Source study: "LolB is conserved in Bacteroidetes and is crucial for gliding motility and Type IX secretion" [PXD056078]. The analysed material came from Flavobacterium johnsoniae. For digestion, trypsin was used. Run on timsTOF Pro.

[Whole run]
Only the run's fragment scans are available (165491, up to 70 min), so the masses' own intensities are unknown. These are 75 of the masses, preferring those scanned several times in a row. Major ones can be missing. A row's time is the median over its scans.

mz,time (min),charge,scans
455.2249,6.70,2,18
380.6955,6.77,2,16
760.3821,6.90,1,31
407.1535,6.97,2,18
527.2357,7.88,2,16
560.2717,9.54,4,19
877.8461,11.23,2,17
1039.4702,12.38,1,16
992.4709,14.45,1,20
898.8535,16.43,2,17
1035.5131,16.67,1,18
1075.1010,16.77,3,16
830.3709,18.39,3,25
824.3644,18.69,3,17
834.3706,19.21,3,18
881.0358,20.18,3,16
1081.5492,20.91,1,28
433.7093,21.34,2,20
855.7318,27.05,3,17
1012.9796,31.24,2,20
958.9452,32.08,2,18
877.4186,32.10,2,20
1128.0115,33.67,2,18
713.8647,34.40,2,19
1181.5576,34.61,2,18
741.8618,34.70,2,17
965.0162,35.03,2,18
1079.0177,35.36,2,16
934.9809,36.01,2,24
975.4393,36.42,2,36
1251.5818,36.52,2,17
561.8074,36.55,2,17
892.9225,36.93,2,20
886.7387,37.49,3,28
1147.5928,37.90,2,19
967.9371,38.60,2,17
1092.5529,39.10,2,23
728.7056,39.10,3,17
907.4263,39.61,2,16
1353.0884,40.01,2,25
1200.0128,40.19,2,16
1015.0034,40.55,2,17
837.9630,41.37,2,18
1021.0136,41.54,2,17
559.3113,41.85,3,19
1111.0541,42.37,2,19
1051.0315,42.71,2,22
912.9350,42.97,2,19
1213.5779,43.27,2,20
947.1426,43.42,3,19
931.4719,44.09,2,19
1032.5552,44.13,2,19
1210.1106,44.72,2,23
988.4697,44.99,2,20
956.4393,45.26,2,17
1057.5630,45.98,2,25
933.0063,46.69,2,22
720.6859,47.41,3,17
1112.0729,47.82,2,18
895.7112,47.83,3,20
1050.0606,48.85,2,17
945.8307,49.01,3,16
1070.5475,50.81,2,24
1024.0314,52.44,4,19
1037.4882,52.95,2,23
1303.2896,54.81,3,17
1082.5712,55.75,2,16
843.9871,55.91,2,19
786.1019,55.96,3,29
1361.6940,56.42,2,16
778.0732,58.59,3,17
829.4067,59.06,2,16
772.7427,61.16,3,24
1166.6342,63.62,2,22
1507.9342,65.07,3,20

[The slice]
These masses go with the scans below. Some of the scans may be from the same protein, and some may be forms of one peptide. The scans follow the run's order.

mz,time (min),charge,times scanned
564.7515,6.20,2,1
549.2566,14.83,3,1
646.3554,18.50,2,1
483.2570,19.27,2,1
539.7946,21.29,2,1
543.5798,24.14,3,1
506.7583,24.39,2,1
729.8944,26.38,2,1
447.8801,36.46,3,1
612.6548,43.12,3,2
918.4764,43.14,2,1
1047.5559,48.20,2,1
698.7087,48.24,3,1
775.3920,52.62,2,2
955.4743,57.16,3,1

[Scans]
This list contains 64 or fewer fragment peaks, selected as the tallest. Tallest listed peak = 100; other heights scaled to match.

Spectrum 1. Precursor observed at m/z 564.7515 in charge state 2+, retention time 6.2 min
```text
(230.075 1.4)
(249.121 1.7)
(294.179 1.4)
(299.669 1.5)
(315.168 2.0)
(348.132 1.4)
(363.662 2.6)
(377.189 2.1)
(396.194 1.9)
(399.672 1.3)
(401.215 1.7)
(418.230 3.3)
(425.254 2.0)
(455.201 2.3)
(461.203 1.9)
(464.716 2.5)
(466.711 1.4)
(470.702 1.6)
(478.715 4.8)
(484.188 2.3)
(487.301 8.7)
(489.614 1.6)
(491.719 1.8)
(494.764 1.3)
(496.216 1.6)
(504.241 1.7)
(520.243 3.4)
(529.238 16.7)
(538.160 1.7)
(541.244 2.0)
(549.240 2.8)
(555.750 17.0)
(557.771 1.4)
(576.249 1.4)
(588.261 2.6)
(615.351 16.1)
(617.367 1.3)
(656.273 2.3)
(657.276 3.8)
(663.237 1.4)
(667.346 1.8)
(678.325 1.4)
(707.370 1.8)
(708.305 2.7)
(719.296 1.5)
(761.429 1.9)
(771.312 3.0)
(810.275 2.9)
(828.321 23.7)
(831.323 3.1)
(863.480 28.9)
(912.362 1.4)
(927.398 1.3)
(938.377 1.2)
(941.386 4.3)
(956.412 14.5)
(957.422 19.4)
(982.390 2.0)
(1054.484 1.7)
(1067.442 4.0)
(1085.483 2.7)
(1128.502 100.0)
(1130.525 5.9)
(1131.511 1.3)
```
Ion assignments: y2+ +FK 294.179, y4+ +C[Carbamidomethyl]S 541.244, y5+ +D 656.273, y6+ +D 771.312, y7+ +G 828.321, y8+ +K 956.412, y8++ 478.715, y9++ +T 529.238, b6+ 588.261, b9+ +C[Carbamidomethyl]SF 982.390, prec-H2O++ 555.750, prec+ 1128.502
Sequence: ATKGDDC[Carbamidomethyl]SFK [confident]

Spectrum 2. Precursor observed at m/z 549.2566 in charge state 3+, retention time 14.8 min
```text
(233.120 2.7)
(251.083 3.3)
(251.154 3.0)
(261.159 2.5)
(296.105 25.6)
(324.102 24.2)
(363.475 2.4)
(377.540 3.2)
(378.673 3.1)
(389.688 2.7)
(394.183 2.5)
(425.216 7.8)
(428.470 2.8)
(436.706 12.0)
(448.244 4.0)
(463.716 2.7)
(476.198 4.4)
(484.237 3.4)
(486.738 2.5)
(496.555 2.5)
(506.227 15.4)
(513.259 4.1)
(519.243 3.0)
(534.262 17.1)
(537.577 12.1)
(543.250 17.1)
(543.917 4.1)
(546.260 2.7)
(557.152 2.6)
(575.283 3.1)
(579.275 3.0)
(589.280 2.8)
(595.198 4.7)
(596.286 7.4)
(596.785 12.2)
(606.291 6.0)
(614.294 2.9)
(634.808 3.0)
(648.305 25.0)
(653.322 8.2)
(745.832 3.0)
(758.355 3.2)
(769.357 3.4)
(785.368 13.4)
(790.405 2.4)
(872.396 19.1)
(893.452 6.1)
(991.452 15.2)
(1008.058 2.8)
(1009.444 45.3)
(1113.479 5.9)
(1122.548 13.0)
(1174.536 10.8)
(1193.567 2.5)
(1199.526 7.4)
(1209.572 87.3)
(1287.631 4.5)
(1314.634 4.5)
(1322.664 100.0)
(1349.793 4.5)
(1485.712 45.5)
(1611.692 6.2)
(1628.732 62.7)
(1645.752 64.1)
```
Ion assignments: y5+ 534.262, y6+ +N 648.305, y7+ +H 785.368, y8+ +S 872.396, y8++ 436.706, y9+ +H 1009.444, y10+ +L 1122.548, y11+ +S 1209.572, y12+ +L 1322.664, y13+ +Y 1485.712, b2+ +C[Carbamidomethyl]Y 324.102, b10+ 1199.526, y9-H2O+ 991.452, y11-H2O++ 596.286, y11-NH3++ 596.785, y12-NH3++ 653.322, b6-H2O++ 378.673, a2+ 296.105, prec-H2O+++ 543.250, prec+ 1645.752, int(SLHS) 425.216, int(HSHN) 476.198
Sequence: C[Carbamidomethyl]YLSLHSHNSSANR [confident]

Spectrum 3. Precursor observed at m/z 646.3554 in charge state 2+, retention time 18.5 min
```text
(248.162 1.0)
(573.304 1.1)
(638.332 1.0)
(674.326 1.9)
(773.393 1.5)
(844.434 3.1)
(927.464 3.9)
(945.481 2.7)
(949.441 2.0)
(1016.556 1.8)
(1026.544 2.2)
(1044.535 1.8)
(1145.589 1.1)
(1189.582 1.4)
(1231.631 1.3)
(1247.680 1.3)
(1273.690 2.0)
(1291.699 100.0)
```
Ion assignments: y2+ +TK 248.162, b6+ 674.326, b7+ +V 773.393, b8+ +A 844.434, b9+ +T 945.481, b10+ +V 1044.535, b11+ +T 1145.589, b11++ 573.304, b9-H2O+ 927.464, b10-H2O+ 1026.544, a10+ 1016.556, prec+ 1291.699
Sequence: GRAPEYVATVTK [confident]

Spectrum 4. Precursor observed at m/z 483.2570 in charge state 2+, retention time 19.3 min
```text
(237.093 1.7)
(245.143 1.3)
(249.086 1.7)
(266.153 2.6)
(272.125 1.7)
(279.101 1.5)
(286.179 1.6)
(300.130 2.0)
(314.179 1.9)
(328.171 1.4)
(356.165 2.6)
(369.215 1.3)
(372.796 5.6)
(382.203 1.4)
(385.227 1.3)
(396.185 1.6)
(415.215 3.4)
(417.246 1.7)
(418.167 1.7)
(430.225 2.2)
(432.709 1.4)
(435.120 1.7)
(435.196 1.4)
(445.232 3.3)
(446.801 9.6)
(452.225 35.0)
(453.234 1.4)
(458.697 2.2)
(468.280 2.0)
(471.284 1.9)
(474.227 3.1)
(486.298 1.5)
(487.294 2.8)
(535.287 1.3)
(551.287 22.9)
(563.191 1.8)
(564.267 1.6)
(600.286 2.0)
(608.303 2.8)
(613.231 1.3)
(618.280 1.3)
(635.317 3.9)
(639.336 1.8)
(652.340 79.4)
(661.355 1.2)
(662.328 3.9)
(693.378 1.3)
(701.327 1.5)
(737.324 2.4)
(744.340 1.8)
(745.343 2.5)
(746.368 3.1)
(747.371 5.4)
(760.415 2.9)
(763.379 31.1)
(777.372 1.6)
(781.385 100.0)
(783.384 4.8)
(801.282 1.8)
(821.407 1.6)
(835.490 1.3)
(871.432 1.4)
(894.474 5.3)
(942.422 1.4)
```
Ion assignments: y3+ +YNR 452.225, y4+ +V 551.287, y5+ +T 652.340, y6+ +E 781.385, y7+ +L 894.474, b4+ 415.215, y3-NH3+ 435.196, y5-NH3+ 635.317, y6-H2O+ 763.379, a3+ 286.179
Sequence: ALETVYNR [confident]

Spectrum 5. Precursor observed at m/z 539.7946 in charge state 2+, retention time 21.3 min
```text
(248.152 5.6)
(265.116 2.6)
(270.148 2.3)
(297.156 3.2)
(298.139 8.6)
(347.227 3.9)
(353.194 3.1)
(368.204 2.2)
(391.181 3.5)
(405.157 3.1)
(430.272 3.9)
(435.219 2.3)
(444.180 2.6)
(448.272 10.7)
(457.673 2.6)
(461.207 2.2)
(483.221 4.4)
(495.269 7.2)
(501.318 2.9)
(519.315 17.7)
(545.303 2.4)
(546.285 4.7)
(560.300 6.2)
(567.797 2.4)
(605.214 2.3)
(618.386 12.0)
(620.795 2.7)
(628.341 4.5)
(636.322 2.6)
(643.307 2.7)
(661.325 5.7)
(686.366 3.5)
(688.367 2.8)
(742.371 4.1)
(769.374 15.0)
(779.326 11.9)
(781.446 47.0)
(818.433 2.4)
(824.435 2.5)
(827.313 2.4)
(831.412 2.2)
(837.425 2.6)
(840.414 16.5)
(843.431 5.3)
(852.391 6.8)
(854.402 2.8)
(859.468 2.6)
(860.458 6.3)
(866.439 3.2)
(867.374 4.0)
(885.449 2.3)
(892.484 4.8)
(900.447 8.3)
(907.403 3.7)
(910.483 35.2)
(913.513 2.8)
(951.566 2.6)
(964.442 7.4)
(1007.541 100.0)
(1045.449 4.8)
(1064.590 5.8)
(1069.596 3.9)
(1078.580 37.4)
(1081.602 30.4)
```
Ion assignments: y3+ +VTK 347.227, y4+ +T 448.272, y5+ +A 519.315, y6+ +V 618.386, y7+ +Y 781.446, y8+ +E 910.483, y9+ +P 1007.541, b3+ +APE 298.139, b4+ +Y 461.207, b8+ 831.412, y4-H2O+ 430.272, y8-H2O+ 892.484, y9-H2O++ 495.269, a3+ 270.148, prec+ 1078.580
Sequence: APEYVATVTK [confident]

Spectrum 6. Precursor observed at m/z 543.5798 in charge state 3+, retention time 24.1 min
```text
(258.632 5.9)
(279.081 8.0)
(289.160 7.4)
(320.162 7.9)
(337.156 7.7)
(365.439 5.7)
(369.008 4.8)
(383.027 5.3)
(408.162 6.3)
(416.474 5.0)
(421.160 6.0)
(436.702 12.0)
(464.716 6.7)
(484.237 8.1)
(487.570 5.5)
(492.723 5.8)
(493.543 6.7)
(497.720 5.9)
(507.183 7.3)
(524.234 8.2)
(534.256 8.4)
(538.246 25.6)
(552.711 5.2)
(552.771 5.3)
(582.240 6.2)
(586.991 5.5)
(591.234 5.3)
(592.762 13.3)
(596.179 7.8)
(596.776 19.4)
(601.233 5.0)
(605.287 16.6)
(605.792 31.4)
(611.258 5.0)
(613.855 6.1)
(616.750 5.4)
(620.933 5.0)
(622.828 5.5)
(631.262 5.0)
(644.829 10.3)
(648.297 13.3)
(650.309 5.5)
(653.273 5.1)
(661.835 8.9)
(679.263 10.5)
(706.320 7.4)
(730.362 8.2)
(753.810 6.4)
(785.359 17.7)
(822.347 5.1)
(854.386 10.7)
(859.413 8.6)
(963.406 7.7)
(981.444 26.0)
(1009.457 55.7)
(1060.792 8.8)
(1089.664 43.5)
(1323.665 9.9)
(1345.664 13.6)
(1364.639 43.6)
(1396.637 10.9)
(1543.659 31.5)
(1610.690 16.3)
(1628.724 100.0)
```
Against scan 2, this peptide measures about 17.03 Da lighter. The peaks in common include scan 2's y5+, y6+, y7+, y8++ and y9+.
Ion assignments: y2+ +NR 289.160, y5+ +SSA 534.256, y6+ +N 648.297, y7+ +H 785.359, y8++ +S 436.702, y9+ +H 1009.457, y11++ +SL 605.287, y12++ +L 661.835, b4+ 507.183, b8+ 981.444, y5-H2O++ 258.632, y8-H2O+ 854.386, y10-H2O++ 552.771, y11-NH3++ 596.776, b8-H2O+ 963.406, a2+ 279.081, prec+ 1628.724
Sequence: C[Pyro-carbamidomethyl]YLSLHSHNSSANR [leaning]

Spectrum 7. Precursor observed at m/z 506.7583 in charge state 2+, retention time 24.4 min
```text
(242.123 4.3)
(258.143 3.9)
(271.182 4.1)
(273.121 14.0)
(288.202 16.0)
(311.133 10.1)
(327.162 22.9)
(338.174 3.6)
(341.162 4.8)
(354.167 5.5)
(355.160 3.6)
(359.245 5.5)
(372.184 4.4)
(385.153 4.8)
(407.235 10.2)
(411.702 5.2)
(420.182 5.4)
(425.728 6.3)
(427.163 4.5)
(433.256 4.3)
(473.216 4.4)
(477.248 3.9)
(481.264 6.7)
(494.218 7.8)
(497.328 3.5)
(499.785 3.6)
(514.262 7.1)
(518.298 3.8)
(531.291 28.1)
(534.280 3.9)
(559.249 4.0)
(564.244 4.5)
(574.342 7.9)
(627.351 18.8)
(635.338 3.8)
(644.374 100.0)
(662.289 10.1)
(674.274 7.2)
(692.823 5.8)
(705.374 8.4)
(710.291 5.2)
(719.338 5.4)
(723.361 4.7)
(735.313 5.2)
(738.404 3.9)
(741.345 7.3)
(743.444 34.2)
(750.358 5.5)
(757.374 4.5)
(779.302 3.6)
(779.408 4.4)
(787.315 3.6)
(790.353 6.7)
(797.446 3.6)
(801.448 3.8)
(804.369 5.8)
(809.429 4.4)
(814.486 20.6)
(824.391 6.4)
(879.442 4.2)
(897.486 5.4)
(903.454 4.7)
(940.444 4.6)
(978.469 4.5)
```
Ion assignments: y5+ 627.351, y7+ +NR 897.486, b4+ 473.216, b6+ +VF 719.338
Sequence: DNRSVFFK [tentative]

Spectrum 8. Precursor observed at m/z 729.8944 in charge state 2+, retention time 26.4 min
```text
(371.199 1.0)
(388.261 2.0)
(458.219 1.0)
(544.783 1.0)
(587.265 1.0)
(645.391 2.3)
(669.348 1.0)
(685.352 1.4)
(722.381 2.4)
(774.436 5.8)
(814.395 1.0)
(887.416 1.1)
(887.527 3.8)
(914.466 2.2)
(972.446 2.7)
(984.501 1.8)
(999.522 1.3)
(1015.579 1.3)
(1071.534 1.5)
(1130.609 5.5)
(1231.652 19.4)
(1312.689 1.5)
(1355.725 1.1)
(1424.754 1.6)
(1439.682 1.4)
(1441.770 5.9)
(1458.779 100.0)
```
Ion assignments: y3+ +QIK 388.261, y5+ +KE 645.391, y6+ +E 774.436, y7+ +I 887.527, y8+ +Q 1015.579, y9+ +D 1130.609, y10+ +T 1231.652, b6+ 685.352, b7+ +E 814.395, b9+ +KE 1071.534, b11+ +QI 1312.689, prec+ 1458.779
Sequence: NITDQIEKEQIK [confident]

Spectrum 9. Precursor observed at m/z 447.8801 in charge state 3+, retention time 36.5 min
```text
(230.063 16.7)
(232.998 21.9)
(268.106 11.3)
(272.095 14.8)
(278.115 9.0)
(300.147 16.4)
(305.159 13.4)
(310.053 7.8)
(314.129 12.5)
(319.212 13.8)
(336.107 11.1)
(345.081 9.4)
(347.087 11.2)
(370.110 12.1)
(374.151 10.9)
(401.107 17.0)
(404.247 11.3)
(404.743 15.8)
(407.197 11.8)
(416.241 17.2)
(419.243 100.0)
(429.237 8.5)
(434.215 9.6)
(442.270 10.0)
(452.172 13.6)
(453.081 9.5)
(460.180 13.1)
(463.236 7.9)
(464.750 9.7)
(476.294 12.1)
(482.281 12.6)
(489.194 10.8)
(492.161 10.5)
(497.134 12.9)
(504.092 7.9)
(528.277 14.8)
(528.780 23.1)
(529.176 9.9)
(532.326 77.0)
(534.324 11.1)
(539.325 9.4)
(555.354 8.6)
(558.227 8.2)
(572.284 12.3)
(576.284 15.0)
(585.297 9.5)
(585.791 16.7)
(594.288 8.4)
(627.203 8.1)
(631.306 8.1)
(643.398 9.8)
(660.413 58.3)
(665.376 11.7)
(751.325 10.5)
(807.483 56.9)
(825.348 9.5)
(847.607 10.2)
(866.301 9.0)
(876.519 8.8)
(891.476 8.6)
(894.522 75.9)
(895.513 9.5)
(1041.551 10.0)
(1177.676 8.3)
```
Ion assignments: y3+ +PFR 419.243, y4+ +L 532.326, y5+ +K 660.413, y6+ +F 807.483, y6++ 404.247, y7+ +S 894.522, y9++ +DC[Carbamidomethyl] 585.297, y2-NH3+ 305.159, y5-NH3+ 643.398, y7-H2O+ 876.519, y9-H2O++ 576.284
Sequence: GDDC[Carbamidomethyl]SFKLPFR [confident]

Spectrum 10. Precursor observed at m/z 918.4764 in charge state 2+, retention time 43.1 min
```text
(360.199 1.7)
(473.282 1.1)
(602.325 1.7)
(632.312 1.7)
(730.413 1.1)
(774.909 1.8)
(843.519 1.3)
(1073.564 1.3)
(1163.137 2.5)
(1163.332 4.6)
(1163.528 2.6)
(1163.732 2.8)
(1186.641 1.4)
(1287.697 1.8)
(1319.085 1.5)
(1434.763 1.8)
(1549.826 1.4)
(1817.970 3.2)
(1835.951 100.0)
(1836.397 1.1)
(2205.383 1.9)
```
Ion assignments: y3+ +ANR 360.199, y4+ +I 473.282, y5+ +E 602.325, y6+ +K 730.413, y7+ +L 843.519, y9+ +DD 1073.564, y10+ +I 1186.641, y11+ +T 1287.697, y12+ +F 1434.763, y13++ +N 774.909, b6-H2O+ 632.312, prec+ 1835.951
Sequence: STVNFTIDDLKEIANR [fairly confident]

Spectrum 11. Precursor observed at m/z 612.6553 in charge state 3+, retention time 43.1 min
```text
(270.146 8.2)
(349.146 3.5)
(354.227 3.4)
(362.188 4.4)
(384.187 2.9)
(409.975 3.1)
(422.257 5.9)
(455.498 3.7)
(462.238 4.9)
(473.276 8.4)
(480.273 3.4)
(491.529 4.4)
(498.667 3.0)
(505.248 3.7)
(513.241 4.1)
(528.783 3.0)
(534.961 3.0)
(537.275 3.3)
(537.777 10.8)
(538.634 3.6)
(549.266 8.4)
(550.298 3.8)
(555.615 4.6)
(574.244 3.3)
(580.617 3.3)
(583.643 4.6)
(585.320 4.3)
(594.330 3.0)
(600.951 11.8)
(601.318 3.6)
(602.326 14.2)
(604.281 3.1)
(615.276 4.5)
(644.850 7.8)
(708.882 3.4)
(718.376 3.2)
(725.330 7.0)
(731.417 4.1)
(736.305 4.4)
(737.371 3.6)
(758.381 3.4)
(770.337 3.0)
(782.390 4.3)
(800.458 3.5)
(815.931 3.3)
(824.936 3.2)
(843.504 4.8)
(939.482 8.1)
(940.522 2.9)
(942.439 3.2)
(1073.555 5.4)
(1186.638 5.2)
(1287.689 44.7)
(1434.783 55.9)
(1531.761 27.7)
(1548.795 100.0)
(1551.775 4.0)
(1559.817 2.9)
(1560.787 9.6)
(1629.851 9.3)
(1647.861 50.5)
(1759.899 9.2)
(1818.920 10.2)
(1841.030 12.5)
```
The same neutral mass as scan 10, at another charge and at about the same time. Shared peaks include scan 10's y4+, y5+, y7+, y9+, y10+ and y11+.
Ion assignments: y4+ 473.276, y5+ +E 602.326, y7+ +LK 843.504, y7++ 422.257, y9+ +DD 1073.555, y9++ 537.275, y10+ +I 1186.638, y11+ +T 1287.689, y13+ +NF 1548.795, y14+ +V 1647.861, y15+++ +T 583.643, b5+ 549.266, y8-H2O+ 940.522, y10-NH3++ 585.320, y12-H2O++ 708.882, y13-NH3+ 1531.761, y14-H2O+ 1629.851, y14-NH3++ 815.931, b3-H2O+ 270.146, b4-H2O+ 384.187
Sequence: STVNFTIDDLKEIANR [confident]

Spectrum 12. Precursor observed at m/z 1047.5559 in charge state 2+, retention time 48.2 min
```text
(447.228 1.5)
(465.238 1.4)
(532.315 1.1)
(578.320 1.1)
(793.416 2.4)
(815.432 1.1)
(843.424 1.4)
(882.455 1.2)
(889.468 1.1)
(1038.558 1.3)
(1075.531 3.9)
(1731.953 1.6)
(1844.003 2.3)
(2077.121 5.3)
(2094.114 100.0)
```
Ion assignments: y9+ 1075.531, y14++ 815.432, y16+ +LT 1844.003, b4+ 465.238, b5+ +L 578.320, b7+ +NT 793.416, b4-H2O+ 447.228, b8-NH3+ 889.468, prec-H2O++ 1038.558, prec+ 2094.114
Sequence: SYLTLNTIIYDHDLSVVK [fairly confident]

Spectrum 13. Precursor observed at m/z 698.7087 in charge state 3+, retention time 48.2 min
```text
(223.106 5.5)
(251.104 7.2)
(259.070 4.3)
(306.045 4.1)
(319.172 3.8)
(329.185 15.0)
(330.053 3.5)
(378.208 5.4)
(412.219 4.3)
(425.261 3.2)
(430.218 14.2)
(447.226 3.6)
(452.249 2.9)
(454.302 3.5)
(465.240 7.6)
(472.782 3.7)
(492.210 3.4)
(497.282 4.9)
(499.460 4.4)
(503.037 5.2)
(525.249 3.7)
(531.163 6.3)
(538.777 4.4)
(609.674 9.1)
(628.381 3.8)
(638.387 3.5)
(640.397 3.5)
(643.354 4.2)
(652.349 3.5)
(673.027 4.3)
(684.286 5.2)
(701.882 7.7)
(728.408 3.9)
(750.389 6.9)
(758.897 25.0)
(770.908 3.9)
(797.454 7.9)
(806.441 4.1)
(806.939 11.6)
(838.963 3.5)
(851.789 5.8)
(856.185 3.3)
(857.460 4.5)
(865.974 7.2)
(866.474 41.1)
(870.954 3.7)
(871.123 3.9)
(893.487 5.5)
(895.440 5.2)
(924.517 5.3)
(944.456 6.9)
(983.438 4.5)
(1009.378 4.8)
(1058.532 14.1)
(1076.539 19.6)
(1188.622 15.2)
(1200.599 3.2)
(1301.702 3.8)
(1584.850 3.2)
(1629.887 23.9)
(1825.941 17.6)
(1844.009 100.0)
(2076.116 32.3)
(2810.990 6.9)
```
Ion assignments: y7+ 797.454, y10+ +IYD 1188.622, y11+ +I 1301.702, y12++ +T 701.882, y13++ +N 758.897, y14+ +L 1629.887, y15++ +T 865.974, y16+ +L 1844.009, b2+ +SY 251.104, b4+ +LT 465.240, y6-NH3+ 643.354, y8-NH3+ 895.440, y9-NH3+ 1058.532, y13-NH3++ 750.389, y14-H2O++ 806.441, y14-NH3++ 806.939, y15-NH3++ 857.460, b4-H2O+ 447.226, a2+ 223.106, int(TLN) 329.185
Sequence: SYLTLNTIIYDHDLSVVK [fairly confident]

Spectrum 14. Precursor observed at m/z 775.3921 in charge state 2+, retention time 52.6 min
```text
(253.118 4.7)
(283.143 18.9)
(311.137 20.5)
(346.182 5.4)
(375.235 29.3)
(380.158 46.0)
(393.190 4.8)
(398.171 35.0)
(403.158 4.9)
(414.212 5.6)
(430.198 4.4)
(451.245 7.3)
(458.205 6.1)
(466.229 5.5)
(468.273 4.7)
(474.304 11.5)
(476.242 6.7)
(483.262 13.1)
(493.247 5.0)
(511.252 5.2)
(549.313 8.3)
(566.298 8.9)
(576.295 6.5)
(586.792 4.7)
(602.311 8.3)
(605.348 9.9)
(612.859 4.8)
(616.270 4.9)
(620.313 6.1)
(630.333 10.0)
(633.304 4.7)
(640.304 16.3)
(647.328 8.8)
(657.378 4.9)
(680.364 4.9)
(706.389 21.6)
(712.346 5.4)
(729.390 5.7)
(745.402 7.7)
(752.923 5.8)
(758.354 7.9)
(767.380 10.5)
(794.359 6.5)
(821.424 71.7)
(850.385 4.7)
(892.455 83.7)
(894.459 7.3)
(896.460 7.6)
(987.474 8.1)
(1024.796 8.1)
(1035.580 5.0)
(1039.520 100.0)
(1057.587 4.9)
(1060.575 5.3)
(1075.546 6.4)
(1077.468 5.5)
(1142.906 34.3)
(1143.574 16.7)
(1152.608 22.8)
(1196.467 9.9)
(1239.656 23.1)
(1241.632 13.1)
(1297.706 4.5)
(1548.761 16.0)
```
Ion assignments: y3+ +LSR 375.235, y4+ +V 474.304, y5+ +M 605.348, y6+ +T 706.389, y7+ +D 821.424, y8+ +A 892.455, y9+ +F 1039.520, y10+ +L 1152.608, y11+ +S 1239.656, y11++ 620.313, b2+ +FY 311.137, b3+ +S 398.171, b4+ +L 511.252, b3-H2O+ 380.158, b4-H2O+ 493.247, b5-H2O+ 640.304, a2+ 283.143, a4+ 483.262
Sequence: FYSLFADTMVLSR [confident]

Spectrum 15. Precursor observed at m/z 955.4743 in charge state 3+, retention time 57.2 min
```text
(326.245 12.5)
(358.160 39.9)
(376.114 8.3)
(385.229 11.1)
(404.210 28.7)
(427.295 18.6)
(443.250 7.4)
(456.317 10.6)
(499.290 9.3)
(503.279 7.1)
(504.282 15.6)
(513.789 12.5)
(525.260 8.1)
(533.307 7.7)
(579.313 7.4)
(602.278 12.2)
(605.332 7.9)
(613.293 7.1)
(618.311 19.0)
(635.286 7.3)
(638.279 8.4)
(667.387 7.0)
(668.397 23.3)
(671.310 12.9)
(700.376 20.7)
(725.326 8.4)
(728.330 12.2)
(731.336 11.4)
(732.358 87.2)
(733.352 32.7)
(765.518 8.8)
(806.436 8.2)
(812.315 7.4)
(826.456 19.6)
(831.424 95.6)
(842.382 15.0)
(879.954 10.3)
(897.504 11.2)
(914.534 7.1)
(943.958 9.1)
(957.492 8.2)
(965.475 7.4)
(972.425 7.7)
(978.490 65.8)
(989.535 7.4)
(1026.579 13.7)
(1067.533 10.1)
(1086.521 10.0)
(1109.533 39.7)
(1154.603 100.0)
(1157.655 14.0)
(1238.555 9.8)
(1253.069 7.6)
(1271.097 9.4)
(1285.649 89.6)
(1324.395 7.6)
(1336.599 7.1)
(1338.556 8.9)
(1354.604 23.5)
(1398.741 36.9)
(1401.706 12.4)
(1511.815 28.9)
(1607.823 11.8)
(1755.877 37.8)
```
Ion assignments: y4+ 404.210, y5+ +V 503.279, y6+ +D 618.311, y7+ +N 732.358, y8+ +V 831.424, y9+ +F 978.490, y10+ +M 1109.533, y11+ +E 1238.555, b3+ +ILV 326.245, b4+ +T 427.295, b7+ +GPS 668.397, b9+ +TG 826.456, b10+ +A 897.504, b12+ +QE 1154.603, b13+ +M 1285.649, b14+ +I 1398.741, b15+ +I 1511.815, b17+ +DE 1755.877, y7-NH3++ 358.160, y13-NH3++ 725.326
Sequence: ILVTGPSTGAQEMIIDEMFVNDVAGEK [confident]

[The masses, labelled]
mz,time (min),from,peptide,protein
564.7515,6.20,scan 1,ATKGDDC[Carbamidomethyl]SFK,Predicted collagenase (Porphyromonas type) MEROPS family U32 (A5FLH8)
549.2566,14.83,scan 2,C[Carbamidomethyl]YLSLHSHNSSANR,Predicted collagenase (Porphyromonas type) MEROPS family U32 (A5FLH8)
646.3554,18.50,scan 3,GRAPEYVATVTK,Predicted collagenase (Porphyromonas type) MEROPS family U32 (A5FLH8)
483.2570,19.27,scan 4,ALETVYNR,Predicted collagenase (Porphyromonas type) MEROPS family U32 (A5FLH8)
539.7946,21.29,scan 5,APEYVATVTK,Predicted collagenase (Porphyromonas type) MEROPS family U32 (A5FLH8)
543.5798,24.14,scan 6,C[Pyro-carbamidomethyl]YLSLHSHNSSANR (uncertain),"Predicted collagenase (Porphyromonas type) MEROPS family U32 (A5FLH8), if the peptide is right"
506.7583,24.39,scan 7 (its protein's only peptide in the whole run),DNRSVFFK (only a guess),"Carbohydrate-binding family V/XII (A0A1J7BNH8), if the peptide is right (rests on one peptide)"
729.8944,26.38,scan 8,NITDQIEKEQIK,Predicted collagenase (Porphyromonas type) MEROPS family U32 (A5FLH8)
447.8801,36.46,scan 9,GDDC[Carbamidomethyl]SFKLPFR,Predicted collagenase (Porphyromonas type) MEROPS family U32 (A5FLH8)
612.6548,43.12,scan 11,STVNFTIDDLKEIANR,Predicted collagenase (Porphyromonas type) MEROPS family U32 (A5FLH8)
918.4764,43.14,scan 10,STVNFTIDDLKEIANR,Predicted collagenase (Porphyromonas type) MEROPS family U32 (A5FLH8)
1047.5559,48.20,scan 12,SYLTLNTIIYDHDLSVVK,Predicted collagenase (Porphyromonas type) MEROPS family U32 (A5FLH8)
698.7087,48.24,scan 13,SYLTLNTIIYDHDLSVVK,Predicted collagenase (Porphyromonas type) MEROPS family U32 (A5FLH8)
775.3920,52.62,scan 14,FYSLFADTMVLSR,Predicted collagenase (Porphyromonas type) MEROPS family U32 (A5FLH8)
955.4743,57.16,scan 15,ILVTGPSTGAQEMIIDEMFVNDVAGEK,Predicted collagenase (Porphyromonas type) MEROPS family U32 (A5FLH8)

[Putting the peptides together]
- Scans 1, 2, 3, 4, 5, 8, 9, 10, 11, 12, 13, 14 and 15: 11 peptides of Predicted collagenase (Porphyromonas type) MEROPS family U32 (Fjoh_0903, A5FLH8). These scans cover residues 43-58, 66-83, 131-143, 152-163, 188-201, 259-270, 295-302 and 360-400 of its 413 residues. Scan 6 may belong here too.